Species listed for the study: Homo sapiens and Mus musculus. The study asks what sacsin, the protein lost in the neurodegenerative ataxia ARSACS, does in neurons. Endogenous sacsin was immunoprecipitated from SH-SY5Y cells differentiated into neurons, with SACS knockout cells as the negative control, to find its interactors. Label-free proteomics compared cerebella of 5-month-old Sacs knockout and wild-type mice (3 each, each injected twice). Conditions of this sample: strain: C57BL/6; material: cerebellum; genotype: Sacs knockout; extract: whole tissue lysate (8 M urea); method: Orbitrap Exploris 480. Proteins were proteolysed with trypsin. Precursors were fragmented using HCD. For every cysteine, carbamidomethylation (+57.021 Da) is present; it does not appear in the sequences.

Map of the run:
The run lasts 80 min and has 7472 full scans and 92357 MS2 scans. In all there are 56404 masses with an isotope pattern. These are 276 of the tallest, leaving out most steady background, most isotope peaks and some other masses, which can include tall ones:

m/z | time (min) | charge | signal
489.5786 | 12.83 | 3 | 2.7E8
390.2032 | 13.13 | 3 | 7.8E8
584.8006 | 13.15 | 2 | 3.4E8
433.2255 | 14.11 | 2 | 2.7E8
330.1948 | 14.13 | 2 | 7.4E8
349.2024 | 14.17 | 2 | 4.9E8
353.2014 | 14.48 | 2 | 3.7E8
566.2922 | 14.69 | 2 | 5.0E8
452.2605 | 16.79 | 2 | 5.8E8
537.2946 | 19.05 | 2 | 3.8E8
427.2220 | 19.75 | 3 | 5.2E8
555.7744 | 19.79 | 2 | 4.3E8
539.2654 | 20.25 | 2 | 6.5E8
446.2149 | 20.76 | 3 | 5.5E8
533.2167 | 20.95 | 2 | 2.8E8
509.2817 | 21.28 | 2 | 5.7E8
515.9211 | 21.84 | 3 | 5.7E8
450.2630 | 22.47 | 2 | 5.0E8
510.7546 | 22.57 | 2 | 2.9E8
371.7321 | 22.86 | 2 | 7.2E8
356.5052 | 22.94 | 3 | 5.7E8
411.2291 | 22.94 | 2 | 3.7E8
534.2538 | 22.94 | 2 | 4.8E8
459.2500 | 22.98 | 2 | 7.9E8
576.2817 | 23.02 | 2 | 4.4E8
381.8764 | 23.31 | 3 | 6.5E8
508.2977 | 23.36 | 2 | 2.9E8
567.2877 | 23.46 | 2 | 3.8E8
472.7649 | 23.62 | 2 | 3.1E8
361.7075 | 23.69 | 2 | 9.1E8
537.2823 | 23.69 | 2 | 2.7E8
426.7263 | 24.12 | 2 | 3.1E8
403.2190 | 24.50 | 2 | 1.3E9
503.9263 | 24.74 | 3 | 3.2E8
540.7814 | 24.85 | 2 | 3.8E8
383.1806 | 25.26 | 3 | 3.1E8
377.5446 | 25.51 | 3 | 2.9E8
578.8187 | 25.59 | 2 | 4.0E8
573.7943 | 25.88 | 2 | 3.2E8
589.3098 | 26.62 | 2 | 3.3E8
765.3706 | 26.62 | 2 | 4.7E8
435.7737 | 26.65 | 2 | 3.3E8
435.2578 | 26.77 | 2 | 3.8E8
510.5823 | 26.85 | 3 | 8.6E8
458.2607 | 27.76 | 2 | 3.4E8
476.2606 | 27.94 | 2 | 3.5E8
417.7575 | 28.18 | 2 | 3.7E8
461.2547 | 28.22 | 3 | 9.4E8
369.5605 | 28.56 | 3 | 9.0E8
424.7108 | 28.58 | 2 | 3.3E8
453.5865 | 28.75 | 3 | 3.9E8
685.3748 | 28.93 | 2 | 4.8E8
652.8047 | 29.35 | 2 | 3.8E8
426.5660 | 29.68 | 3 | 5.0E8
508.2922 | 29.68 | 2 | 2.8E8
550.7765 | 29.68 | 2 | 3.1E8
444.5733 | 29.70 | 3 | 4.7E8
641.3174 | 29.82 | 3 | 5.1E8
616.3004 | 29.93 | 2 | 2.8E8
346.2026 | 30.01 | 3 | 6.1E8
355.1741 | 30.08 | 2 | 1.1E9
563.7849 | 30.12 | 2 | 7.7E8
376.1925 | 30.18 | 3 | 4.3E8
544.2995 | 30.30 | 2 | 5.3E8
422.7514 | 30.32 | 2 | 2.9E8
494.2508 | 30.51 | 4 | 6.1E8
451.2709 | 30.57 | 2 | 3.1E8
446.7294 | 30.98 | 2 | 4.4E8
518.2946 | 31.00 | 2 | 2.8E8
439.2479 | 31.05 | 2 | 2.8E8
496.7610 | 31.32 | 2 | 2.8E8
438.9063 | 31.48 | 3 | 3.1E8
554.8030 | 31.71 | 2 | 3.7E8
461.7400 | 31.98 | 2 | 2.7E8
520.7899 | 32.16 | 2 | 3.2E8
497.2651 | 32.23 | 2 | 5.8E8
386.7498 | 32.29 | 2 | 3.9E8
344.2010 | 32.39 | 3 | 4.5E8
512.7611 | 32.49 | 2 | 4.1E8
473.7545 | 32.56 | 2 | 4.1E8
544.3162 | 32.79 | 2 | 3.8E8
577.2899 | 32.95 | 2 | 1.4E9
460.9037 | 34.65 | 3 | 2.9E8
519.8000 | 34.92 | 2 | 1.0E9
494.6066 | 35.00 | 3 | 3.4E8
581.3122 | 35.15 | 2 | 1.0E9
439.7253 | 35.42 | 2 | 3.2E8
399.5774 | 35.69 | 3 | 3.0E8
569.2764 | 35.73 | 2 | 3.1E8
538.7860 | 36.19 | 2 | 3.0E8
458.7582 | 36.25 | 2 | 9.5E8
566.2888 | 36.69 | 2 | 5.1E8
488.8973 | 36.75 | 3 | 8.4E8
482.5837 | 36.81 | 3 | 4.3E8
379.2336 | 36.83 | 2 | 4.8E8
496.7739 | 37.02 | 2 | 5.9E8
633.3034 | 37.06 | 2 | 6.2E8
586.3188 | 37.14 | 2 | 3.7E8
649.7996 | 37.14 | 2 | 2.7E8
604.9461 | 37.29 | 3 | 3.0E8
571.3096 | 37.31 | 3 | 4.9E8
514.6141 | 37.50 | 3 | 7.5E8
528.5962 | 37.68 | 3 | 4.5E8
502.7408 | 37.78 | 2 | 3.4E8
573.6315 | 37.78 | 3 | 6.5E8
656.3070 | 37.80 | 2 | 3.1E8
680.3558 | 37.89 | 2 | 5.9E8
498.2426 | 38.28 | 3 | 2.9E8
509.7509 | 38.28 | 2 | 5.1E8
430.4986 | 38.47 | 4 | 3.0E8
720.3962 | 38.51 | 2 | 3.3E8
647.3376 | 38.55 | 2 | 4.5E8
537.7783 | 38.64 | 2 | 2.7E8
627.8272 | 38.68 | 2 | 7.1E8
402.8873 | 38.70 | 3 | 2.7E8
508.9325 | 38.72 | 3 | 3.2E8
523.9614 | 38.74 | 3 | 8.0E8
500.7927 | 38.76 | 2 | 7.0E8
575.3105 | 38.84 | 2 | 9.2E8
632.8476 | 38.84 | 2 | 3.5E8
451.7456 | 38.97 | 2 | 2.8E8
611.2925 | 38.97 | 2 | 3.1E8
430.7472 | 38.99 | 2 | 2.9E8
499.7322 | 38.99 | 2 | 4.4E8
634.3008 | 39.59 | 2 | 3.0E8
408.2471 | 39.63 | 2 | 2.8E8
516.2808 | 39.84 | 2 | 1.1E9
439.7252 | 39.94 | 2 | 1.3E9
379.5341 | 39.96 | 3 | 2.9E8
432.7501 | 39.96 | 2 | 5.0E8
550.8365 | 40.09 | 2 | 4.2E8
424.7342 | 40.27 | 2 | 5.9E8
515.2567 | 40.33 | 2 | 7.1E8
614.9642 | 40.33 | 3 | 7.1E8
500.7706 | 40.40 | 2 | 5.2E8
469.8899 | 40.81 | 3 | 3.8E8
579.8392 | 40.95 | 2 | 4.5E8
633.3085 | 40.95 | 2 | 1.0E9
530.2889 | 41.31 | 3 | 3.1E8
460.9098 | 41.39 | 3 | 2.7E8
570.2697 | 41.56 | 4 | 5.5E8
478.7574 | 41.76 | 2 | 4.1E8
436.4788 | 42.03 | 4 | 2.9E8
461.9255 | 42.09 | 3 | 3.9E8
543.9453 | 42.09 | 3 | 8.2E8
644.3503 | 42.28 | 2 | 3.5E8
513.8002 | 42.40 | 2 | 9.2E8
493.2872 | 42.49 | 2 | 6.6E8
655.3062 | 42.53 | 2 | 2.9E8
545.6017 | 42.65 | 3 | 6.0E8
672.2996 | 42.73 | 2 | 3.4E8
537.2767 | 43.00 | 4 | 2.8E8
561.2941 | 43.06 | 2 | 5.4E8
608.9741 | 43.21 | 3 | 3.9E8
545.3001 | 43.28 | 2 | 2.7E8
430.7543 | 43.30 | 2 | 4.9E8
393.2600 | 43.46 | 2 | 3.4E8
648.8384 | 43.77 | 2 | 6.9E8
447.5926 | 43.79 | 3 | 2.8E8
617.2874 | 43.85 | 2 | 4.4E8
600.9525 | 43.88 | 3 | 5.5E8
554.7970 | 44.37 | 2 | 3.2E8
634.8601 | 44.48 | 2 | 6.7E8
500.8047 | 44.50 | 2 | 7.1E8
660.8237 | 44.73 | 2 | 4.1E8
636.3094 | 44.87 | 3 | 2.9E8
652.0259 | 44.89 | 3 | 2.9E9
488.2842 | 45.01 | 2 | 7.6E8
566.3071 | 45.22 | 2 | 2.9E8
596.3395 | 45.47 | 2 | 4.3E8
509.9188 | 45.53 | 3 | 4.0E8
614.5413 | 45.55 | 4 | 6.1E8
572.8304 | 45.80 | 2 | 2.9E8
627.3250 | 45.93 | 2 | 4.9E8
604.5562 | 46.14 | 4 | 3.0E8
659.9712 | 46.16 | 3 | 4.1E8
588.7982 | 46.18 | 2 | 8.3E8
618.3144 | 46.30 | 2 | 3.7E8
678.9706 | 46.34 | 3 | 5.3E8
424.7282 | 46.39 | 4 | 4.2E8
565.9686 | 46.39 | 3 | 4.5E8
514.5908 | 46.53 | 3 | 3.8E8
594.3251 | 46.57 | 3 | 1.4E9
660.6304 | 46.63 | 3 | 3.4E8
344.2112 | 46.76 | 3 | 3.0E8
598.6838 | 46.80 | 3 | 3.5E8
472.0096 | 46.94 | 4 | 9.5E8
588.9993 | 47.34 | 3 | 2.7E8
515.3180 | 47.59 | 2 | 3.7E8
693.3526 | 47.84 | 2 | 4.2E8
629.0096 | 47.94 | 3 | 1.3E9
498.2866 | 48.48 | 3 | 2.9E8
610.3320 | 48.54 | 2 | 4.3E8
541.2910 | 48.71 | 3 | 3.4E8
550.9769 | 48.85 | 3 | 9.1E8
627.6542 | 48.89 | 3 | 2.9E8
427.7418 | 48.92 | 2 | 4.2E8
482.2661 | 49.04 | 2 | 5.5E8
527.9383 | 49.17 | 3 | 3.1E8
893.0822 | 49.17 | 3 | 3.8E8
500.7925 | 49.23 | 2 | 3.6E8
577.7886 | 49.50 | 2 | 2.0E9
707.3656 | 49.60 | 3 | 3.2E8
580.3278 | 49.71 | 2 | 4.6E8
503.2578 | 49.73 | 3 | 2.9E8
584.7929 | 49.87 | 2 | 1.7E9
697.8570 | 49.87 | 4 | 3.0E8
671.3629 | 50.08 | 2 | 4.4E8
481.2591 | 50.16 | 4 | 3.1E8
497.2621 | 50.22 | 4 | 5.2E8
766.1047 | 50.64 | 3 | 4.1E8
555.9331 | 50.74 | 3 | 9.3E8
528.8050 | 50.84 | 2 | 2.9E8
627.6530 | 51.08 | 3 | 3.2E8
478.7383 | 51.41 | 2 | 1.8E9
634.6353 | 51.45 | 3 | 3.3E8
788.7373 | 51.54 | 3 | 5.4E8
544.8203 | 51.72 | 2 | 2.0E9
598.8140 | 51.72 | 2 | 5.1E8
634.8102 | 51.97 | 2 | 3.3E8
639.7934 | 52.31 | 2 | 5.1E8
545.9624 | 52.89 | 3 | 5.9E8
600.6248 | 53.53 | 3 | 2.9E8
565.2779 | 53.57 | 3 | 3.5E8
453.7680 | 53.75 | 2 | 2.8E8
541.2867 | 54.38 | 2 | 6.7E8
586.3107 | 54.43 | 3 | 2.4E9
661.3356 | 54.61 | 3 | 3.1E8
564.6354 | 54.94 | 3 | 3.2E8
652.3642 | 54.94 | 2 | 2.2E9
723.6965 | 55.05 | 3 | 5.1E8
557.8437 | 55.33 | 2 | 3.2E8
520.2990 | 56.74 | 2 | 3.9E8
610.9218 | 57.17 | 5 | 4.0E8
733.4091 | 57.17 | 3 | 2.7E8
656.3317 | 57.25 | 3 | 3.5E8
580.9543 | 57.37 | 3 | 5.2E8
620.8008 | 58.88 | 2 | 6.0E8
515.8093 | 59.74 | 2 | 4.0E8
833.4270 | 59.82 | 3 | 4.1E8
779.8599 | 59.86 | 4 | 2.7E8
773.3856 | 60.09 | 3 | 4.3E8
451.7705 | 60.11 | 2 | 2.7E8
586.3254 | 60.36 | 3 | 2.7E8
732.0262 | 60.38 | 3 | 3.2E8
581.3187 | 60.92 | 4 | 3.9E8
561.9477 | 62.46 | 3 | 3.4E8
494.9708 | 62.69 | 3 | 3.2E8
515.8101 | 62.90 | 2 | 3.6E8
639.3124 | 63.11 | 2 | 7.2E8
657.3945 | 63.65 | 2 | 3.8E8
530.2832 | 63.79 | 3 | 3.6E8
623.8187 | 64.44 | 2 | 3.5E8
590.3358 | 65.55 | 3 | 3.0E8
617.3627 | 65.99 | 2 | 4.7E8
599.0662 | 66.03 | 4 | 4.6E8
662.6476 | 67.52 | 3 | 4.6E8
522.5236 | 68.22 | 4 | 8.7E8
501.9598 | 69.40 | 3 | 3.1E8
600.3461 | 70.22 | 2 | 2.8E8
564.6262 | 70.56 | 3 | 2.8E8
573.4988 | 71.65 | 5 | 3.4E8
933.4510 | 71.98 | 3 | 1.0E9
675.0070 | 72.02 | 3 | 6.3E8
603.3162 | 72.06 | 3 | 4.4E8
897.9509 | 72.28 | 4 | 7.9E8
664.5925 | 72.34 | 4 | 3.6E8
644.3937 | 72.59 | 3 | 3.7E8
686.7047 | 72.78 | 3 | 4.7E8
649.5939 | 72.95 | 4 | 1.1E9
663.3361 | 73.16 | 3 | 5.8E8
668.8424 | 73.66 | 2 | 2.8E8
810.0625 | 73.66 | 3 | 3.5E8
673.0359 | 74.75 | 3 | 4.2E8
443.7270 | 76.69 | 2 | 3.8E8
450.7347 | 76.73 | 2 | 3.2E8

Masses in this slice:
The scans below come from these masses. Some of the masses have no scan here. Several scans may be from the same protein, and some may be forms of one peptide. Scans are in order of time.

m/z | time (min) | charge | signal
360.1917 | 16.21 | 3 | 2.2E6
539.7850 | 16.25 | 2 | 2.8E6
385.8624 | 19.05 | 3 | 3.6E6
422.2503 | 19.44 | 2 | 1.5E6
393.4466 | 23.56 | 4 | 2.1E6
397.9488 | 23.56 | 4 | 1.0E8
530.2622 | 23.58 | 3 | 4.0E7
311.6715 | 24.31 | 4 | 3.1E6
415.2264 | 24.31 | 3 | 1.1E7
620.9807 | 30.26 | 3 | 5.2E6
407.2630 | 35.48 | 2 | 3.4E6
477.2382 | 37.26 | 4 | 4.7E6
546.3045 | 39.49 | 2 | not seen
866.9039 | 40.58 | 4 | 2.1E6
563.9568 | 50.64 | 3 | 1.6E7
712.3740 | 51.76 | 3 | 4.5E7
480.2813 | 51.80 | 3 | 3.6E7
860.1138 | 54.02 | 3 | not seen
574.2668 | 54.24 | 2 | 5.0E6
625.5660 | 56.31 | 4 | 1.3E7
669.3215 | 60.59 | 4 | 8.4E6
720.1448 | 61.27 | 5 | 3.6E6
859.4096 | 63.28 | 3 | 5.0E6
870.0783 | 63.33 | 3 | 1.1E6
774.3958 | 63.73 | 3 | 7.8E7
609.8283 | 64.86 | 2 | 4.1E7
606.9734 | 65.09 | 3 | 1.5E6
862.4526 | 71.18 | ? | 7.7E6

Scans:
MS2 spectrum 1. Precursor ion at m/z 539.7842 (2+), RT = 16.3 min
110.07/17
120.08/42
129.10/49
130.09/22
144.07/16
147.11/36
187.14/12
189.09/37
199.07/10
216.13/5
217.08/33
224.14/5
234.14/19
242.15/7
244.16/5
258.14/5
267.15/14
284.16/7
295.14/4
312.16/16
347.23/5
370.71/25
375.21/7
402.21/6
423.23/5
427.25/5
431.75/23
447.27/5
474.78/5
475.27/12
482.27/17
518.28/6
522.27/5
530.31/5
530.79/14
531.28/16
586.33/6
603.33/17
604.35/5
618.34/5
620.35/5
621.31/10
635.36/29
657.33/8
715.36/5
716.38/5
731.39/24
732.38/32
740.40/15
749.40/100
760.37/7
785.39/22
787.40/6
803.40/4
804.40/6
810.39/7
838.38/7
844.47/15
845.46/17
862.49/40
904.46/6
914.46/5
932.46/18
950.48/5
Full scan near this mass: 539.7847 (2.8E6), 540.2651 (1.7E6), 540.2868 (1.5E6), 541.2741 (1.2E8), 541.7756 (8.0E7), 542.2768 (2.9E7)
Fragment ions:
147.11	y1
635.36	y5
749.40	y6
375.21	y6^2+
862.49	y7
431.75	y7^2+
482.27	y8^2+
217.08	b2
657.33	b6
804.40	b7
932.46	b8
129.10	y1-H2O
130.09	y1-NH3
258.14	y2-NH3
732.38	y6-NH3
845.46	y7-NH3
423.23	y7-NH3^2+
199.07	b2-H2O
312.16	b3-H2O
189.09	a2
904.46	a8
531.28	p-NH3^2+
120.08	imm. F
Proposed peptide: DTINGRFQK (prob. 0.99)
From: Spectrin alpha chain, non-erythrocytic 1 (Sptan1, P16546)

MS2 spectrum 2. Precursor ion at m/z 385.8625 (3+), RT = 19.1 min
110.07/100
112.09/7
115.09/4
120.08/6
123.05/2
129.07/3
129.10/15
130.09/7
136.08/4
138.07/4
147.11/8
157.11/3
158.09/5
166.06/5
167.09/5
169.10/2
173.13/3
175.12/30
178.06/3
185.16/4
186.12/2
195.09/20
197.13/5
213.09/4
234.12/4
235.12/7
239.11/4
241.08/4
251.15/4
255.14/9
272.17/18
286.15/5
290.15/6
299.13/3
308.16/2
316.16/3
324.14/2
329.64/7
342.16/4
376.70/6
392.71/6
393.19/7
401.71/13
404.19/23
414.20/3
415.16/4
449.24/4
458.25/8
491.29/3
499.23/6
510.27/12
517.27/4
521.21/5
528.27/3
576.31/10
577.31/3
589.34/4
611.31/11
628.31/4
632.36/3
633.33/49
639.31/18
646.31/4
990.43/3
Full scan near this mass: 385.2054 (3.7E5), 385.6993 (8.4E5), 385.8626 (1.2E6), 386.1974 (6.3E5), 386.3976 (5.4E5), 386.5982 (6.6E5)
Fragment ions:
175.12	y1
290.15	y2
404.19	y3
517.27	y4
646.31	y5
401.71	y6^2+
458.25	y7^2+
241.08	b2
510.27	b4
639.31	b5
376.70	b6^2+
157.11	y1-H2O
158.09	y1-NH3
628.31	y5-H2O
392.71	y6-H2O^2+
449.24	y7-H2O^2+
213.09	a2
611.31	a5
112.09	imm. R-NH3
Proposed peptide: EE(-18.01)LRELNDR (prob. 0.45); else E(-18.01)ELRELNDR (prob. 0.45)
From: Lamin-B1 (Lmnb1, P14733) (or a close relative)

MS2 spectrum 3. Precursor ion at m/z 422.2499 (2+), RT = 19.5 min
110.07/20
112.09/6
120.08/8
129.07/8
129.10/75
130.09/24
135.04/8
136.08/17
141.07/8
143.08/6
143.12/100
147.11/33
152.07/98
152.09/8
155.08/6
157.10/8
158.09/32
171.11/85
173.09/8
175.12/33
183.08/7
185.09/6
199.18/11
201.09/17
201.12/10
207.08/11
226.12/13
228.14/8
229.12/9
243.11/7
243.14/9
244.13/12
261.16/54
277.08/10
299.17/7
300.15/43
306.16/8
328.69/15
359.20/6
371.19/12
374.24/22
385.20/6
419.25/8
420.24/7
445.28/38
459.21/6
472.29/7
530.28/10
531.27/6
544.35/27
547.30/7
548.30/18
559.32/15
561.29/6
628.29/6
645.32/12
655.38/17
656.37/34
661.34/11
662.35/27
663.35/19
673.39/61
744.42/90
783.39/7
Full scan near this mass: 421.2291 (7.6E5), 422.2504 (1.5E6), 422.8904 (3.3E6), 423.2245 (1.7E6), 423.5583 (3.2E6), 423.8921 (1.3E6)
Fragment ions:
147.11	y1
261.16	y2
374.24	y3
445.28	y4
544.35	y5
673.39	y6
744.42	y7
171.11	b2
300.15	b3
129.10	y1-H2O
130.09	y1-NH3
243.14	y2-H2O
244.13	y2-NH3
655.38	y6-H2O
143.12	a2
173.09	internal-AE-CO
183.08	internal-AE-H2O
201.09	internal-AE
201.12	internal-EV-CO
228.14	internal-LN
229.12	internal-EV
299.17	internal-ALN
371.19	internal-AEVA
Proposed peptide: VAEVALNK (prob. 0.99)
From: Thialysine N-epsilon-acetyltransferase (Sat2, Q6P8J2)

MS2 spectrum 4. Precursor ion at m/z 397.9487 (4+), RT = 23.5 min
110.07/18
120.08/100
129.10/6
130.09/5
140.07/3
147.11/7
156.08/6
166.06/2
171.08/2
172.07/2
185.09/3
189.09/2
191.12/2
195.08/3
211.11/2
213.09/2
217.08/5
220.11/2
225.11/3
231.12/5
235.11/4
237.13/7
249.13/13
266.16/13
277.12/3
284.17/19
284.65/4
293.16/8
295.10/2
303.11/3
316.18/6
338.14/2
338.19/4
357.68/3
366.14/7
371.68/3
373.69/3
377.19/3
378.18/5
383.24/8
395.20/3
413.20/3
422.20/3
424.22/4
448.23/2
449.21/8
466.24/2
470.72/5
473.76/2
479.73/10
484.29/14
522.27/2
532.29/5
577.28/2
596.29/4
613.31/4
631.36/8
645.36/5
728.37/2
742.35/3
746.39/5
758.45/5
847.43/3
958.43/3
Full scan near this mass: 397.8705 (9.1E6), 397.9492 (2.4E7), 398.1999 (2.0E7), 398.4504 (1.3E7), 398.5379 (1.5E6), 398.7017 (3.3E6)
Fragment ions:
147.11	y1
284.17	y2
383.24	y3
484.29	y4
631.36	y5
316.18	y5^2+
746.39	y6
373.69	y6^2+
847.43	y7
424.22	y7^2+
266.16	b2
395.20	b3
466.24	b4
613.31	b5
742.35	b6
371.68	b6^2+
422.20	b7^2+
958.43	b8
129.10	y1-H2O
130.09	y1-NH3
728.37	y6-H2O
249.13	b2-NH3
377.19	b3-H2O
378.18	b3-NH3
448.23	b4-H2O
449.21	b4-NH3
225.11	b4-NH3^2+
596.29	b5-NH3
413.20	b7-H2O^2+
189.09	internal-TD-CO
217.08	internal-TD
237.13	internal-VH
277.12	internal-FE
110.07	imm. H
120.08	imm. F
Proposed peptide: KHEAFETDFTVHK (prob. 0.99)
From: Spectrin alpha chain, non-erythrocytic 1 (Sptan1, P16546)
Apparently also in the isolation window: MNGMLLNDRK (3+), giving b3 303.11, y4 532.29, y5 645.36, y6 758.45

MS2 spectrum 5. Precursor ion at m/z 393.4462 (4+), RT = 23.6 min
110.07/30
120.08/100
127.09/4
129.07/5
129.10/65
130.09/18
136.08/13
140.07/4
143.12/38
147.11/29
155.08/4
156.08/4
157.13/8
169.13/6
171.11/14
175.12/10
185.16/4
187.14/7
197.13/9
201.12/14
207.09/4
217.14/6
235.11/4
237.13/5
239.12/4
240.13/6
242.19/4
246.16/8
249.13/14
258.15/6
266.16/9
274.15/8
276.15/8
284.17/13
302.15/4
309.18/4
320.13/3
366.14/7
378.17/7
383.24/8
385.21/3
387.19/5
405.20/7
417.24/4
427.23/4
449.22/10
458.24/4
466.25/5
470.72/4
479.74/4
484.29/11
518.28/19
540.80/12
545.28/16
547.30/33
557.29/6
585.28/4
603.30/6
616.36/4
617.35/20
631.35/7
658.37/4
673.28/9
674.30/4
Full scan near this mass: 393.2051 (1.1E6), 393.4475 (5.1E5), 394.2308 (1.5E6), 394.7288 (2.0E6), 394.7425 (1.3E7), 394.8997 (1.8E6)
Fragment ions:
147.11	y1
284.17	y2
383.24	y3
484.29	y4
631.35	y5
479.74	y8^2+
266.16	b2
466.25	b4
470.72	b8^2+
129.10	y1-H2O
130.09	y1-NH3
249.13	b2-NH3
378.17	b3-NH3
449.22	b4-NH3
110.07	imm. H
120.08	imm. F
Proposed peptide: KHEAFET(-18.01)DFTVHK (prob. 0.50); else KHEAFETD(-18.01)FTVHK (prob. 0.20); else KHEAFE(-18.01)TDFTVHK (prob. 0.20)
From: Spectrin alpha chain, non-erythrocytic 1 (Sptan1, P16546)

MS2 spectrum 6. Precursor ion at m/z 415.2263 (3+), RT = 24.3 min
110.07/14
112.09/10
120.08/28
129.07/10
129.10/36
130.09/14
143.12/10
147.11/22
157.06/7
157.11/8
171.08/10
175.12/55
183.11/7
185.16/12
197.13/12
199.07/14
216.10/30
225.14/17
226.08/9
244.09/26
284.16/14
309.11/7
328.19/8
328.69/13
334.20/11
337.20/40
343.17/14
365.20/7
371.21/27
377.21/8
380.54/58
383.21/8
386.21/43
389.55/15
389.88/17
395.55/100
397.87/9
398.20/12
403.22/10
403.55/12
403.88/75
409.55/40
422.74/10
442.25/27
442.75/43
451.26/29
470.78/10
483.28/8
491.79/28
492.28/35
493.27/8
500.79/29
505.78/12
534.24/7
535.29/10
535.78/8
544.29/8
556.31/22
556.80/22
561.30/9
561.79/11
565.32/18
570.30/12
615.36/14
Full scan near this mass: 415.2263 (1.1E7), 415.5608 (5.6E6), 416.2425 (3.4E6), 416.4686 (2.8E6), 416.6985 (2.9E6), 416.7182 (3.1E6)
Fragment ions:
175.12	y1
337.20	y4^2+
451.26	y6^2+
500.79	y7^2+
334.20	y7^3+
565.32	y8^2+
244.09	b2
157.11	y1-H2O
328.69	y4-NH3^2+
442.25	y6-H2O^2+
442.75	y6-NH3^2+
491.79	y7-H2O^2+
492.28	y7-NH3^2+
556.31	y8-H2O^2+
556.80	y8-NH3^2+
226.08	b2-H2O
216.10	a2
409.55	p-NH3^3+
112.09	imm. R-NH3
Proposed peptide: NEVLDRWRR (prob. 0.98)
From: Spectrin alpha chain, non-erythrocytic 1 (Sptan1, P16546)

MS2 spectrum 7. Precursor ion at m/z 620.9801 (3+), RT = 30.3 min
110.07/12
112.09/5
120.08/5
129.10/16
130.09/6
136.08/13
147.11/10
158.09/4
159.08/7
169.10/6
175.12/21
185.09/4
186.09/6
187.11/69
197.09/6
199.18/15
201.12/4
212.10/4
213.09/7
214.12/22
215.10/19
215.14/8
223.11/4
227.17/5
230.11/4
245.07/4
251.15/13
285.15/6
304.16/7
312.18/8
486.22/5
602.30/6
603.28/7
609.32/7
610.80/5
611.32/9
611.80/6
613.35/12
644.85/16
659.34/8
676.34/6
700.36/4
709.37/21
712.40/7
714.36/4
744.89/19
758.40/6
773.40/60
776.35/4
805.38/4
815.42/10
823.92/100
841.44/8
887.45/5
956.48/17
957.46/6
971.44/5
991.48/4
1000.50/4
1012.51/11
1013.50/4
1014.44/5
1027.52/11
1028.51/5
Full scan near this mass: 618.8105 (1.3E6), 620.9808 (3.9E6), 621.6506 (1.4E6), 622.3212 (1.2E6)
Fragment ions:
175.12	y1
312.18	y2
991.48	y7
609.32	y9^2+
644.85	y10^2+
709.37	y11^2+
744.89	y12^2+
773.40	y13^2+
823.92	y14^2+
215.10	b2
158.09	y1-NH3
700.36	y11-H2O^2+
815.42	y14-NH3^2+
197.09	b2-H2O
187.11	a2
159.08	internal-TG
199.18	internal-LL-CO
201.12	internal-VT
212.10	internal-TGA-H2O
227.17	internal-LL
230.11	internal-TGA
110.07	imm. H
112.09	imm. R-NH3
Proposed peptide: DVTGAEALLERHQEHR (prob. 0.99)
From: Spectrin alpha chain, non-erythrocytic 1 (Sptan1, P16546)

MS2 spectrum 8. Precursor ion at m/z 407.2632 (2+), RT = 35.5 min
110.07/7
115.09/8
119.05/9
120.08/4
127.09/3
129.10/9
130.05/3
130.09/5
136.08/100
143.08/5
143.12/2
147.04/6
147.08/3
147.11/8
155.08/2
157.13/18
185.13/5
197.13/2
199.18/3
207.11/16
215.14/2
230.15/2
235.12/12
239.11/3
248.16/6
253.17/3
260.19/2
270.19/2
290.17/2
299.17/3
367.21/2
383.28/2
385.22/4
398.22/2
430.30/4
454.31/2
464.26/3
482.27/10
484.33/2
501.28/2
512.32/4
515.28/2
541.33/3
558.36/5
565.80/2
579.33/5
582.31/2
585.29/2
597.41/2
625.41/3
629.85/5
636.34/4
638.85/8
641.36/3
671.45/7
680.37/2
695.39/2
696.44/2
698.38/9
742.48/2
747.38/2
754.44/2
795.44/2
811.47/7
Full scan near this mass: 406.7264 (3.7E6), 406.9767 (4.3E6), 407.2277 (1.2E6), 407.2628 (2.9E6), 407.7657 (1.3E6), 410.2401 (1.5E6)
Fragment ions:
147.11	y1
260.19	y2
430.30	y4
558.36	y5
671.45	y6
742.48	y7
143.08	b2
129.10	y1-H2O
130.09	y1-NH3
541.33	y5-NH3
115.09	a2
Proposed peptide: AAIQGLLK (prob. 0.90)
From: Spectrin alpha chain, non-erythrocytic 1 (Sptan1, P16546)

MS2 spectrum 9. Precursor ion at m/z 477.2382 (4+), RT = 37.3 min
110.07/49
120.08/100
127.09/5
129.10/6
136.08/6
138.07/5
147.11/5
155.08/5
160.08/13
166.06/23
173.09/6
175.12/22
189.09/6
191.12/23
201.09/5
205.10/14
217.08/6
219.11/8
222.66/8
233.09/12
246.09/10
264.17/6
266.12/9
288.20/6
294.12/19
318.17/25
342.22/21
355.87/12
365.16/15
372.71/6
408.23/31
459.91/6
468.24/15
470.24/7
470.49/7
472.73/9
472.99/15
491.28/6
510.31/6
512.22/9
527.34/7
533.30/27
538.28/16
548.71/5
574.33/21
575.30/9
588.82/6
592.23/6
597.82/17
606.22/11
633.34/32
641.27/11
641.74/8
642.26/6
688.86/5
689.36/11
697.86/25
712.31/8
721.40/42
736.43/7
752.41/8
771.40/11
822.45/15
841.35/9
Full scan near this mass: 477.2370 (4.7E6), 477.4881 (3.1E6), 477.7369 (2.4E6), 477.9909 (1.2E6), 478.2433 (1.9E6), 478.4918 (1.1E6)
Fragment ions:
175.12	y1
288.20	y2
222.66	y3^2+
372.71	y6^2+
408.23	y7^2+
318.17	y8^3+
533.30	y9^2+
355.87	y9^3+
597.82	y10^2+
633.34	y11^2+
697.86	y12^2+
771.40	y13^2+
538.28	y14^3+
166.06	b1
294.12	b2
365.16	b3
512.22	b4
641.27	b5
712.31	b6
841.35	b7
468.24	y8-NH3^2+
588.82	y10-H2O^2+
688.86	y12-H2O^2+
138.07	a1
266.12	a2
472.73	p-H2O^4+
472.99	p-NH3^4+
173.09	internal-EA-CO
191.12	internal-AF-CO
201.09	internal-EA
219.11	internal-AF
110.07	imm. H
120.08	imm. F
Proposed peptide: (+27.99)-HQAFEAELHANADRIR (prob. 0.85)
From: Spectrin alpha chain, non-erythrocytic 1 (Sptan1, P16546)

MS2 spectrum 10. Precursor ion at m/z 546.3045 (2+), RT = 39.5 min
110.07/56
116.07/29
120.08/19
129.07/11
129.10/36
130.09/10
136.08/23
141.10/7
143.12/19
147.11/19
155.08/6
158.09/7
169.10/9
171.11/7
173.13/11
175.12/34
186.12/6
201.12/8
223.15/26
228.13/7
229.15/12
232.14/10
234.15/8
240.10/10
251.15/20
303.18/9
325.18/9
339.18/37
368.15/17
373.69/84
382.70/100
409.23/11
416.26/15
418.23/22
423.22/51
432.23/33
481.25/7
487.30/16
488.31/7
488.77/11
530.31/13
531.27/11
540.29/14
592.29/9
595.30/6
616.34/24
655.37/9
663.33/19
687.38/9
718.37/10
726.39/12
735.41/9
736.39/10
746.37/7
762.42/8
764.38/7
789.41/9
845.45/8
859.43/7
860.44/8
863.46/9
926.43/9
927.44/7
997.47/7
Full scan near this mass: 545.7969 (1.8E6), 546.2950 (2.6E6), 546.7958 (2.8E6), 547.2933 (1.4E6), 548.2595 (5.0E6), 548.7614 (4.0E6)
Fragment ions:
116.07	y1
229.15	y2
251.15	b2
540.29	b5
339.18	b6^2+
764.38	b7
382.70	b7^2+
863.46	b8
432.23	b8^2+
488.77	b9^2+
746.37	b7-H2O
373.69	b7-H2O^2+
845.45	b8-H2O
423.22	b8-H2O^2+
223.15	a2
736.39	a7
110.07	imm. H
120.08	imm. F
Proposed peptide: HIAAFHSVLP (prob. 0.98)
From: Protein SCO2 homolog, mitochondrial (Sco2, Q8VCL2)

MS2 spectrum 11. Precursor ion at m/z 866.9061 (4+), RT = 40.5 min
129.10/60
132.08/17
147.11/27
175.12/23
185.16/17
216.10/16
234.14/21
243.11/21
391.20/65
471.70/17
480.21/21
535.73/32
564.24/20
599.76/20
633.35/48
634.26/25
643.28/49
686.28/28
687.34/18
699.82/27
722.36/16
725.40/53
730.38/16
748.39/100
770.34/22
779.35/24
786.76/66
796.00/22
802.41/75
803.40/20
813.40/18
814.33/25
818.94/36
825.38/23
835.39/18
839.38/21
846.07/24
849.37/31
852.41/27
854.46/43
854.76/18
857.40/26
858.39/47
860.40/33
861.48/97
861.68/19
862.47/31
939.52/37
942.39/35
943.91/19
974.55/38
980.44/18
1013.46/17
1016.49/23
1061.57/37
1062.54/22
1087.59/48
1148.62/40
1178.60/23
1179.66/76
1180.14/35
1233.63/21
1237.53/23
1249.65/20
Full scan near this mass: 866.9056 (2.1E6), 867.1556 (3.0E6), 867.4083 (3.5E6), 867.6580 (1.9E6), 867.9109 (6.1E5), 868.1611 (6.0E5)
Fragment ions:
147.11	y1
234.14	y2
633.35	y6
748.39	y7
861.48	y8
974.55	y9
1061.57	y10
1148.62	y11
1249.65	y12
686.28	b6
814.33	b7
942.39	b8
471.70	b8^2+
535.73	b9^2+
564.24	b10^2+
599.76	b11^2+
643.28	b12^2+
699.82	b13^2+
943.91	b18^2+
129.10	y1-H2O
730.38	y7-H2O
634.26	b12-H2O^2+
770.34	b15-NH3^2+
1237.53	b24-NH3^2+
216.10	internal-GAS
Proposed peptide: PDSRDDQQQGASLGTSQDNSQTSSLIDGQTLSK (prob. 0.99)
From: Long-chain-fatty-acid--CoA ligase ACSBG1 (Acsbg1, Q99PU5)

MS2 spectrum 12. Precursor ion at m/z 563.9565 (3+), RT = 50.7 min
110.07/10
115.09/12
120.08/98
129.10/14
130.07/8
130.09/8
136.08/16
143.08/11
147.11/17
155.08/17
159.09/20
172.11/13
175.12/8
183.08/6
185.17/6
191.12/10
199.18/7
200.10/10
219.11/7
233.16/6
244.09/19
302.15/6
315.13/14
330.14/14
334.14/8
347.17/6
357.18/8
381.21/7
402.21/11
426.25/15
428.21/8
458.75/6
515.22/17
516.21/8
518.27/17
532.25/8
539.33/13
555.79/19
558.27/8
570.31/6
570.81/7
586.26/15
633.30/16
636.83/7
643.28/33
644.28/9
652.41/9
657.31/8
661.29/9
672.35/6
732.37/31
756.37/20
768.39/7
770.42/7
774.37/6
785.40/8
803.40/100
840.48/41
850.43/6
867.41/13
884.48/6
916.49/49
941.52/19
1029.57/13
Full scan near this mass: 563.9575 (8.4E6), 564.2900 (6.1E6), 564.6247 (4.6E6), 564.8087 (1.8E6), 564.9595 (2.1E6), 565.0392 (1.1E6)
Fragment ions:
147.11	y1
381.21	y3
518.27	y4
633.30	y5
732.37	y6
803.40	y7
402.21	y7^2+
916.49	y8
458.75	y8^2+
1029.57	y9
636.83	y11^2+
672.35	y12^2+
200.10	b2
347.17	b3
661.29	b6
774.37	b7
129.10	y1-H2O
130.09	y1-NH3
785.40	y7-H2O
570.31	y10-H2O^2+
570.81	y10-NH3^2+
183.08	b2-NH3
330.14	b3-NH3
515.22	b5-H2O
516.21	b5-NH3
643.28	b6-H2O
756.37	b7-H2O
172.11	a2
191.12	internal-AF-CO
219.11	internal-AF
244.09	internal-DQ
315.13	internal-ADQ
334.14	internal-FAD
357.18	internal-DQL
428.21	internal-ADQL
110.07	imm. H
120.08	imm. F
136.08	imm. Y
Proposed peptide: QAFADQLIAVDHYAK (prob. 0.99)
From: Spectrin alpha chain, non-erythrocytic 1 (Sptan1, P16546)

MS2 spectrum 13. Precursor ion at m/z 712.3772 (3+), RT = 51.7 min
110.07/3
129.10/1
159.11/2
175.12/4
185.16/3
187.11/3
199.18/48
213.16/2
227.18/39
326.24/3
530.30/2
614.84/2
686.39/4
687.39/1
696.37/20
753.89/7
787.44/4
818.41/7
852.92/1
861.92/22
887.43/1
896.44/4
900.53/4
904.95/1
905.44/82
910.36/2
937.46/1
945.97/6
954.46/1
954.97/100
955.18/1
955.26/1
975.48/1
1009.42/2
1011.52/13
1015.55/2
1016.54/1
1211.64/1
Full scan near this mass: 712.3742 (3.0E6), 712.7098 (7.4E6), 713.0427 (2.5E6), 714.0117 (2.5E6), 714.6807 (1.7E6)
Fragment ions:
175.12	y1
530.30	y4
686.39	y6
787.44	y7
900.53	y8
1015.55	y9
614.84	y11^2+
696.37	y12^2+
818.41	y14^2+
861.92	y15^2+
905.44	y16^2+
954.97	y17^2+
1011.52	y18^2+
227.18	b2
326.24	b3
1211.64	y11-NH3
852.92	y15-H2O^2+
896.44	y16-H2O^2+
945.97	y17-H2O^2+
199.18	a2
159.11	internal-VS-CO
185.16	internal-LV-CO
187.11	internal-VS
213.16	internal-LV
Proposed peptide: LLVSSEDYGRDLTGVQNLR (prob. 0.99)
From: Spectrin alpha chain, non-erythrocytic 1 (Sptan1, P16546)

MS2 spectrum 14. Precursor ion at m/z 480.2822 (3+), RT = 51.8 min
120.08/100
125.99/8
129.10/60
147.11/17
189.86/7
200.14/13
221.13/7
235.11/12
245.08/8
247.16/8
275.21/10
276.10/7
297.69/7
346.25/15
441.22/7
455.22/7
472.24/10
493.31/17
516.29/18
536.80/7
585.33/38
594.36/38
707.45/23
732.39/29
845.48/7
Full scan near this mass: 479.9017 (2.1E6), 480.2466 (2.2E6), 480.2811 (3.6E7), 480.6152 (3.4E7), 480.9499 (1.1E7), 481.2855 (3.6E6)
Fragment ions:
147.11	y1
275.21	y2
346.25	y3
493.31	y4
247.16	y4^2+
594.36	y5
297.69	y5^2+
707.45	y6
472.24	b4
585.33	b5
732.39	b6
845.48	b7
129.10	y1-H2O
455.22	b4-NH3
200.14	internal-AK
245.08	internal-ED
120.08	imm. F
Proposed peptide: KVEDLFLTFAKK (prob. 0.99)
From: Spectrin alpha chain, non-erythrocytic 1 (Sptan1, P16546)

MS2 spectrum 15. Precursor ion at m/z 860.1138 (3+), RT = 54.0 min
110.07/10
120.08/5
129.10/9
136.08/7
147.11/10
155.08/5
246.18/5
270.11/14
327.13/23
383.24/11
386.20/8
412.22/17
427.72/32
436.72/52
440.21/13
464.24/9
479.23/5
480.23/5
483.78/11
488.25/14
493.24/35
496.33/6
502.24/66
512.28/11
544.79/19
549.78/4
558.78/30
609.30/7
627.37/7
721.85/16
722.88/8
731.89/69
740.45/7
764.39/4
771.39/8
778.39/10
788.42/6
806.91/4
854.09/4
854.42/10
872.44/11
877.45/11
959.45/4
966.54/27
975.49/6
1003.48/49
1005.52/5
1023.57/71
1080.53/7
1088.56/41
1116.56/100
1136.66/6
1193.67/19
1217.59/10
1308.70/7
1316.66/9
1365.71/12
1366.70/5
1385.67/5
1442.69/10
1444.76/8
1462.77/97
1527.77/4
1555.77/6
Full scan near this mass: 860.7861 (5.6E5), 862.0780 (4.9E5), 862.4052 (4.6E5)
Fragment ions:
147.11	y1
246.18	y2
383.24	y3
496.33	y4
627.37	y5
740.45	y6
966.54	y8
483.78	y8^2+
1023.57	y9
512.28	y9^2+
1136.66	y10
1193.67	y11
1308.70	y12
1365.71	y13
1462.77	y14
731.89	y14^2+
788.42	y15^2+
771.39	b7
386.20	b7^2+
872.44	b8
436.72	b8^2+
1003.48	b9
502.24	b9^2+
1116.56	b10
558.78	b10^2+
1385.67	b13
1442.69	b14
721.85	b14^2+
1555.77	b15
778.39	b15^2+
806.91	b16^2+
129.10	y1-H2O
1444.76	y14-H2O
722.88	y14-H2O^2+
854.42	b8-H2O
427.72	b8-H2O^2+
493.24	b9-H2O^2+
549.78	b10-H2O^2+
975.49	a9
1088.56	a10
1527.77	a15
155.08	internal-PG
270.11	internal-PGD
327.13	internal-PGDG
440.21	internal-PGDGI
110.07	imm. H
136.08	imm. Y
Proposed peptide: YGGRHTVTMIPGDGIGPELMLHVK (prob. 0.99)
From: Isocitrate dehydrogenase [NAD] subunit gamma 1, mitochondrial (Idh3g, P70404)

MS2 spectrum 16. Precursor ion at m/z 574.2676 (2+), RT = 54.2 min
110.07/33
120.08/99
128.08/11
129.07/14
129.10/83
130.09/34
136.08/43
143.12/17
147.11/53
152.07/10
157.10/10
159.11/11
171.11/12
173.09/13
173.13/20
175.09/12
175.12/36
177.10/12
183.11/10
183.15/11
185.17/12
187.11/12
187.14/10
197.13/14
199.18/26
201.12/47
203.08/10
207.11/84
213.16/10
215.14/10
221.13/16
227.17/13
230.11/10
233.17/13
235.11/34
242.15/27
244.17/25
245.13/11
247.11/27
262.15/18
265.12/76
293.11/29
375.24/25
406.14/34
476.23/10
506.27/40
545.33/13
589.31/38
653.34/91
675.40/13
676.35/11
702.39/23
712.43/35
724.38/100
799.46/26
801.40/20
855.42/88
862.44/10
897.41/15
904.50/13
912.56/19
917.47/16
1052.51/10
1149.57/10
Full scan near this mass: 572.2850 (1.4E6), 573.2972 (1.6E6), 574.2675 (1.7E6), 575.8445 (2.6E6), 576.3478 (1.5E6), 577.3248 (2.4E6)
Fragment ions:
175.12	y1
262.15	y2
375.24	y3
506.27	y4
653.34	y5
724.38	y6
855.42	y7
293.11	b2
245.13	y2-NH3
406.14	b3-H2O
265.12	a2
120.08	imm. F
136.08	imm. Y
Proposed peptide: EYMAFMISR (prob. 0.99)
From: Spectrin alpha chain, non-erythrocytic 1 (Sptan1, P16546)

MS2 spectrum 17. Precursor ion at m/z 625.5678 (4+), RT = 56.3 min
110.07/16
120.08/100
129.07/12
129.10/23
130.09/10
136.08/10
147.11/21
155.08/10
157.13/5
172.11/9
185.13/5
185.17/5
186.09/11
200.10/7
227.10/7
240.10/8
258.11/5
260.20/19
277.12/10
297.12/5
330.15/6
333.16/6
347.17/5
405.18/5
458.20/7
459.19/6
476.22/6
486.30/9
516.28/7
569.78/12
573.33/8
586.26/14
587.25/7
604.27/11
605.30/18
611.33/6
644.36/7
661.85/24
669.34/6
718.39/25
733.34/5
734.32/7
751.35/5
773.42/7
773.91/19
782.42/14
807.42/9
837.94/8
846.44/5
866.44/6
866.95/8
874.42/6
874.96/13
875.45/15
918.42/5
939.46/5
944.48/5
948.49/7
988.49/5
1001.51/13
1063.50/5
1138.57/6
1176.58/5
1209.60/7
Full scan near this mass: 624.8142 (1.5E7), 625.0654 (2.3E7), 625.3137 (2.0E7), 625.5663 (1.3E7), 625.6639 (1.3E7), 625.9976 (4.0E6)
Fragment ions:
147.11	y1
260.20	y2
486.30	y4
573.33	y5
644.36	y6
807.42	y7
944.48	y8
1001.51	y9
1138.57	y10
569.78	y10^2+
1209.60	y11
605.30	y11^2+
661.85	y12^2+
718.39	y13^2+
782.42	y14^2+
846.44	y15^2+
874.96	y16^2+
948.49	y17^2+
200.10	b2
347.17	b3
476.22	b4
604.27	b5
751.35	b6
129.10	y1-H2O
130.09	y1-NH3
773.42	y14-H2O^2+
773.91	y14-NH3^2+
837.94	y15-NH3^2+
866.44	y16-NH3^2+
330.15	b3-NH3
458.20	b4-H2O
459.19	b4-NH3
586.26	b5-H2O
587.25	b5-NH3
733.34	b6-H2O
734.32	b6-NH3
918.42	b8-H2O
172.11	a2
157.13	internal-LA-CO
185.13	internal-LA
186.09	internal-GQ
227.10	internal-PE
240.10	internal-EQ-H2O
258.11	internal-EQ
277.12	internal-FE
333.16	internal-QFG
405.18	internal-FEQ
110.07	imm. H
120.08	imm. F
136.08	imm. Y
866.95	y16-NH3^2+ M+1
Proposed peptide: QAFEQFGQQLLAHGHYASPEIK (prob. 0.99)
From: Spectrin alpha chain, non-erythrocytic 1 (Sptan1, P16546)

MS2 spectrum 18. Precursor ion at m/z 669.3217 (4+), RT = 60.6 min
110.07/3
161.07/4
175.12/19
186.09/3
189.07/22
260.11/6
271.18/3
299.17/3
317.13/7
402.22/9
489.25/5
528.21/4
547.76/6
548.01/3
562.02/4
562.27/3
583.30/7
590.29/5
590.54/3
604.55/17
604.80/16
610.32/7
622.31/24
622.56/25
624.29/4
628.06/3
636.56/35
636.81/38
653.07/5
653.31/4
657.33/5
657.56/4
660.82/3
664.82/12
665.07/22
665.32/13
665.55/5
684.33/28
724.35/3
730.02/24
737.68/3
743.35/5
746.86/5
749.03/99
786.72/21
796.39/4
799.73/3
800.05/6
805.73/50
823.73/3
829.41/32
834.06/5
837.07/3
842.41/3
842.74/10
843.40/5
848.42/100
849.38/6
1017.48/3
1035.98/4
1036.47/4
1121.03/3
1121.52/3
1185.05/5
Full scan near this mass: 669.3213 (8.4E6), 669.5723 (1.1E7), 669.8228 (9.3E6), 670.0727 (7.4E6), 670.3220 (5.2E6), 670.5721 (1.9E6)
Fragment ions:
175.12	y1
489.25	y8^2+
610.32	y10^2+
746.86	y13^2+
796.39	y14^2+
583.30	y15^3+
684.33	y18^3+
730.02	y19^3+
749.03	y20^3+
786.72	y21^3+
805.73	y22^3+
604.55	y22^4+
829.41	y23^3+
622.31	y23^4+
848.42	y24^3+
636.56	y24^4+
189.07	b2
260.11	b3
317.13	b4
624.29	b7
849.38	b17^2+
834.06	b24^3+
1017.48	y18-NH3^2+
161.07	a2
664.82	p-H2O^4+
665.07	p-NH3^4+
186.09	internal-GAG
299.17	internal-GAGL
110.07	imm. H
604.80	y22^4+ M+1
622.56	y23^4+ M+1
636.81	y24^4+ M+1
665.32	p-NH3^4+ M+1
Proposed peptide: MGAGLGHGMDRVGSEIERMGLVMDR (prob. 0.99)
From: Heterogeneous nuclear ribonucleoprotein M (Hnrnpm, Q9D0E1)

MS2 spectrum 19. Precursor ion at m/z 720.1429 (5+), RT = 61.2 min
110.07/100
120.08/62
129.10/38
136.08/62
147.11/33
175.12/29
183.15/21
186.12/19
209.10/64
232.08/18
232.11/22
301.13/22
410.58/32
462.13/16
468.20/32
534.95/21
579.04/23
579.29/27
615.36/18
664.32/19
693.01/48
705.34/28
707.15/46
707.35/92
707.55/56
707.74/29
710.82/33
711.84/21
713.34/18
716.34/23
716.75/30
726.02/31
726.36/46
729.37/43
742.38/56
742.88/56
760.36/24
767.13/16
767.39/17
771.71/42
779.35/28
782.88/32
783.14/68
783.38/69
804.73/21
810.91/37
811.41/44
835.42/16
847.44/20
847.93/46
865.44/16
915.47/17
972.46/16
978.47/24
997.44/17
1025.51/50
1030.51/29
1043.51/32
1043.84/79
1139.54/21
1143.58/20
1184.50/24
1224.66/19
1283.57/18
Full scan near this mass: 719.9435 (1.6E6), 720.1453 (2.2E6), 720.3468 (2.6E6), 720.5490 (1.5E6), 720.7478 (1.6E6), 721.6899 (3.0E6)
Fragment ions:
175.12	y1
615.36	y10^2+
410.58	y10^3+
534.95	y13^3+
693.01	y18^3+
726.02	y19^3+
771.71	y20^3+
804.73	y21^3+
1043.51	y27^3+
209.10	b2
468.20	b4
664.32	b6
779.35	b7
1184.50	b10
1283.57	b11
710.82	b12^2+
760.36	b13^2+
997.44	b18^2+
1030.51	y18-NH3^2+
707.15	p-CH4SO^5+
716.34	p-H2O^5+
110.07	imm. H
120.08	imm. F
707.35	p-CH4SO^5+ M+1
707.55	p-CH4SO^5+ M+2
707.74	p-CH4SO^5+ M+3
726.36	y19^3+ M+1
1043.84	y27^3+ M+1
Proposed peptide: HACVPVDFEEVHVSSNADEEDIRNAIM(+15.99)AIRR as its M+1 isotope (prob. 0.35); else HACVPVDFEEVHVSSN(+0.98)ADEEDIRNAIM(+15.99)AIRR (prob. 0.25); else HACVPVDFEEVHVSSNADEEDIRN(+0.98)AIM(+15.99)AIRR (prob. 0.15)
From: Isocitrate dehydrogenase [NAD] subunit gamma 1, mitochondrial (Idh3g, P70404), if the peptide is right

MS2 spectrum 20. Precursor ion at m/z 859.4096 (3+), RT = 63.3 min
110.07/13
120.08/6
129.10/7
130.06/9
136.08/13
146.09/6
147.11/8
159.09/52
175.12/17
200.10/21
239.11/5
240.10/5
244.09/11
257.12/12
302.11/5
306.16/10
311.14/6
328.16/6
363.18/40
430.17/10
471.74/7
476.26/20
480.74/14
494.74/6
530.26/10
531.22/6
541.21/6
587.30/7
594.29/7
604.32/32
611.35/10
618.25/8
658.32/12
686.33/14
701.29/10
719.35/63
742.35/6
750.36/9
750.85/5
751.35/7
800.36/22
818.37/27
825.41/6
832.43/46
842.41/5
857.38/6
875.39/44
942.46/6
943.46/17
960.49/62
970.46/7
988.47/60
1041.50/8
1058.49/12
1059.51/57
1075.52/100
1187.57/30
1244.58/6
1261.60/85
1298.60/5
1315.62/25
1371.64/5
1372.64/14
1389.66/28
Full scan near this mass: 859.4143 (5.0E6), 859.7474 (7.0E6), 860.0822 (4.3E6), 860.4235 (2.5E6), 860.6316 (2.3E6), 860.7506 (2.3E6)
Fragment ions:
175.12	y1
306.16	y2
363.18	y3
476.26	y4
604.32	y5
719.35	y6
832.43	y7
960.49	y8
1075.52	y9
1261.60	y10
1389.66	y11
531.22	b4
618.25	b5
818.37	b7
875.39	b8
988.47	b9
494.74	b9^2+
1059.51	b10
530.26	b10^2+
1187.57	b11
1315.62	b12
658.32	b12^2+
587.30	y5-NH3
943.46	y8-NH3
471.74	y8-H2O^2+
1058.49	y9-NH3
1244.58	y10-NH3
1371.64	y11-H2O
1372.64	y11-NH3
686.33	y11-H2O^2+
750.36	y12-H2O^2+
750.85	y12-NH3^2+
701.29	b6-H2O
800.36	b7-H2O
857.38	b8-H2O
970.46	b9-H2O
1041.50	b10-H2O
1298.60	b12-NH3
742.35	b13-H2O^2+
200.10	internal-AQ
244.09	internal-DQ
257.12	internal-QQ
302.11	internal-WD
328.16	internal-AQQ
430.17	internal-QWD
110.07	imm. H
136.08	imm. Y
159.09	imm. W
751.35	y12-NH3^2+ M+1
Proposed peptide: YTEHSTVGLAQQWDQLDQLGMR (prob. 0.99)
From: Spectrin alpha chain, non-erythrocytic 1 (Sptan1, P16546)

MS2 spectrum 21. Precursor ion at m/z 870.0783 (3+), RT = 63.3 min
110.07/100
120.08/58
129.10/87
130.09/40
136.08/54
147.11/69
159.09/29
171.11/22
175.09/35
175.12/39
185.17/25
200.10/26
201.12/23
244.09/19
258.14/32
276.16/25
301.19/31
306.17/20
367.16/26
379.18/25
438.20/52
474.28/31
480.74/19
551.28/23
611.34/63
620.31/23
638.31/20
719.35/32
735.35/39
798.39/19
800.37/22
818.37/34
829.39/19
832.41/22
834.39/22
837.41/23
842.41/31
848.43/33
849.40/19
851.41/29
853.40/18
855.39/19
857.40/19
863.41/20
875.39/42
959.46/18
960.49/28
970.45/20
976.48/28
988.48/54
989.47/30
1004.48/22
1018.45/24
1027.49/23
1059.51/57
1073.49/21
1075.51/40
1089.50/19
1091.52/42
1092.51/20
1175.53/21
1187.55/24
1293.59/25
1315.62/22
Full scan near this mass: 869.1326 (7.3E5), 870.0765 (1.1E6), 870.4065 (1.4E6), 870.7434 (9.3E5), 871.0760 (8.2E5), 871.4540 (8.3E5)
Against scan 20, the neutral mass is about 32.01 Da heavier. Shared peaks include scan 20's b7, b8, b9, b10, b11, b12 and y1. Moved by the same mass: that scan's y10 to 1293.59.
Fragment ions:
175.12	y1
379.18	y3
620.31	y5
735.35	y6
848.43	y7
976.48	y8
1091.52	y9
1293.59	y10
818.37	b7
875.39	b8
438.20	b8^2+
988.48	b9
1059.51	b10
1187.55	b11
1315.62	b12
959.46	y8-NH3
1073.49	y9-H2O
800.37	b7-H2O
970.45	b9-H2O
258.14	internal-TVG
110.07	imm. H
136.08	imm. Y
159.09	imm. W
Proposed peptide: YTEHSTVGLAQQW(+15.99)DQLDQLGM(+15.99)R (prob. 0.90)
From: Spectrin alpha chain, non-erythrocytic 1 (Sptan1, P16546)

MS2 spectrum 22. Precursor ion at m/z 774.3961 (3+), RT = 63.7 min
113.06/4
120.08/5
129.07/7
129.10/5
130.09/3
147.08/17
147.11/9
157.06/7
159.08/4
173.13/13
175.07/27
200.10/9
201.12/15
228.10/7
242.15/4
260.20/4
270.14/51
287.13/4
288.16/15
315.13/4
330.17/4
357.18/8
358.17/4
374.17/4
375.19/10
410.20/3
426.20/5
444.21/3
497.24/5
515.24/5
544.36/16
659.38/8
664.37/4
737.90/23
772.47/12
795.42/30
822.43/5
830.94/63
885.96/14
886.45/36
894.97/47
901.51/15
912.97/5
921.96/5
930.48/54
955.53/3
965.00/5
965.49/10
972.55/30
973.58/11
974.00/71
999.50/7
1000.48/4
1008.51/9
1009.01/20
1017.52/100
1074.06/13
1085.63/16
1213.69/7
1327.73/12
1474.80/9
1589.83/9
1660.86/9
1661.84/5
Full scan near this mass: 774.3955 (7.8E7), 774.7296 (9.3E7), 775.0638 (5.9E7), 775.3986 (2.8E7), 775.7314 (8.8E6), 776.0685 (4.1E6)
Fragment ions:
147.11	y1
260.20	y2
544.36	y4
659.38	y5
772.47	y6
901.51	y7
972.55	y8
1085.63	y9
1213.69	y10
1327.73	y11
664.37	y11^2+
1474.80	y12
737.90	y12^2+
1589.83	y13
795.42	y13^2+
1660.86	y14
830.94	y14^2+
894.97	y15^2+
930.48	y16^2+
974.00	y17^2+
1017.52	y18^2+
1074.06	y19^2+
175.07	b2
288.16	b3
375.19	b4
129.10	y1-H2O
130.09	y1-NH3
955.53	y8-NH3
822.43	y14-NH3^2+
885.96	y15-H2O^2+
886.45	y15-NH3^2+
921.96	y16-NH3^2+
965.00	y17-H2O^2+
965.49	y17-NH3^2+
1008.51	y18-H2O^2+
1009.01	y18-NH3^2+
157.06	b2-H2O
270.14	b3-H2O
357.18	b4-H2O
444.21	b5-H2O
515.24	b6-H2O
147.08	a2
159.08	internal-SA
173.13	internal-SL-CO
200.10	internal-AQ
201.12	internal-SL
242.15	internal-QL
287.13	internal-SAQ
315.13	internal-QAD
358.17	internal-SAQA
374.17	internal-SSAQ
120.08	imm. F
Proposed peptide: SSLSSAQADFNQLAELDRQIK (prob. 0.99)
From: Spectrin alpha chain, non-erythrocytic 1 (Sptan1, P16546)

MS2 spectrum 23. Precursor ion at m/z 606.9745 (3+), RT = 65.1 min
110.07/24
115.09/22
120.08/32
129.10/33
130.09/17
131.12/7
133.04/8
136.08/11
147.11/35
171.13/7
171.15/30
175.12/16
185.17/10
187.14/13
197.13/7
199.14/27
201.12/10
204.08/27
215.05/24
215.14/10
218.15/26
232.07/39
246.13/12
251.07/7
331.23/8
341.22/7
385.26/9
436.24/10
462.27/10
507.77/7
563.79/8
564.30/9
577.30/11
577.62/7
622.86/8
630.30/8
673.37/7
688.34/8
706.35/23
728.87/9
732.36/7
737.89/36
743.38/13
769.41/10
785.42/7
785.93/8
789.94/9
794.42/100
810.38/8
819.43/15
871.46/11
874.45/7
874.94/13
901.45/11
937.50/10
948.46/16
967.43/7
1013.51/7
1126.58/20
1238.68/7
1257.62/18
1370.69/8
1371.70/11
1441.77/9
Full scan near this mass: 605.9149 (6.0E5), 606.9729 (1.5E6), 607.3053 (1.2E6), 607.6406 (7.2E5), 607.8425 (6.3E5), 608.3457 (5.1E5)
Fragment ions:
147.11	y1
218.15	y2
331.23	y3
462.27	y4
577.30	y5
706.35	y6
819.43	y7
948.46	y8
673.37	y11^2+
737.89	y12^2+
794.42	y13^2+
874.45	y14^2+
232.07	b2
630.30	b5
743.38	b6
129.10	y1-H2O
130.09	y1-NH3
201.12	y2-NH3
688.34	y6-H2O
728.87	y12-H2O^2+
785.42	y13-H2O^2+
204.08	a2
133.04	imm. C(cam)
Proposed peptide: ACLERIQELEDMLAK (prob. 0.99)
From: Lamin-B1 (Lmnb1, P14733)

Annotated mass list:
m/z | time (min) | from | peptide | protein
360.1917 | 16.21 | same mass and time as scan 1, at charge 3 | DTINGRFQK | Sptan1
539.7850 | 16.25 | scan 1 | DTINGRFQK | Sptan1
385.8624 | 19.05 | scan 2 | EE(-18.01)LRELNDR (site uncertain) | Lmnb1 (or a close relative)
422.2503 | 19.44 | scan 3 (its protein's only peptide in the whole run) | VAEVALNK | Sat2 (rests on one peptide)
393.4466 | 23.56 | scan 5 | KHEAFET(-18.01)DFTVHK (site uncertain) | Sptan1
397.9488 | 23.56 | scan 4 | KHEAFETDFTVHK | Sptan1
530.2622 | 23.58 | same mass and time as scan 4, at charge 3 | KHEAFETDFTVHK | Sptan1
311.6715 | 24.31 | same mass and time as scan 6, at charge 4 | NEVLDRWRR | Sptan1
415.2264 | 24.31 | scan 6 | NEVLDRWRR | Sptan1
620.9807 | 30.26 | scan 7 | DVTGAEALLERHQEHR | Sptan1
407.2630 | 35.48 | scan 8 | AAIQGLLK | Sptan1
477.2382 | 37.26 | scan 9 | (+27.99)-HQAFEAELHANADRIR | Sptan1
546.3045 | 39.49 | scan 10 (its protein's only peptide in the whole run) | HIAAFHSVLP | Sco2 (rests on one peptide)
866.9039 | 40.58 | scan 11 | PDSRDDQQQGASLGTSQDNSQTSSLIDGQTLSK | Acsbg1
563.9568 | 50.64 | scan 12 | QAFADQLIAVDHYAK | Sptan1
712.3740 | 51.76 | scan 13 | LLVSSEDYGRDLTGVQNLR | Sptan1
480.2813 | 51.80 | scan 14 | KVEDLFLTFAKK | Sptan1
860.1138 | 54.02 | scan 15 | YGGRHTVTMIPGDGIGPELMLHVK | Idh3g
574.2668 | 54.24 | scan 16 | EYMAFMISR | Sptan1
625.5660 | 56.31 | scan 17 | QAFEQFGQQLLAHGHYASPEIK | Sptan1
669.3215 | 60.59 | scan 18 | MGAGLGHGMDRVGSEIERMGLVMDR | Hnrnpm
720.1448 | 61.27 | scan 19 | HACVPVDFEEVHVSSNADEEDIRNAIM(+15.99)AIRR as its M+1 isotope (only a guess) | Idh3g, if the peptide is right
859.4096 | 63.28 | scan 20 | YTEHSTVGLAQQWDQLDQLGMR | Sptan1
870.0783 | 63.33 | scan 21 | YTEHSTVGLAQQW(+15.99)DQLDQLGM(+15.99)R | Sptan1
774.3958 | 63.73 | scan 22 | SSLSSAQADFNQLAELDRQIK | Sptan1
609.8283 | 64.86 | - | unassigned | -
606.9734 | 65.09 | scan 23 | ACLERIQELEDMLAK | Lmnb1
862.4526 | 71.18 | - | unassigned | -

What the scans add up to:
- Scans 1, 4, 5, 6, 7, 8, 9, 12, 13, 14, 16, 17, 20, 21 and 22: 13 peptides of Spectrin alpha chain, non-erythrocytic 1 (Sptan1, P16546). These scans cover residues 1370-1385, 1396-1417, 1505-1519, 1527-1535, 1592-1607, 1740-1748, 1785-1803, 1903-1923, 2088-2099, 2138-2158, 2282-2303 and 2390-2398 of its 2472 residues.
- Scans 2 and 23: 2 peptides of Lamin-B1 (Lmnb1, P14733). These scans cover residues 35-43 and 317-331 of its 588 residues. 1 of the peptides could also come from a close relative.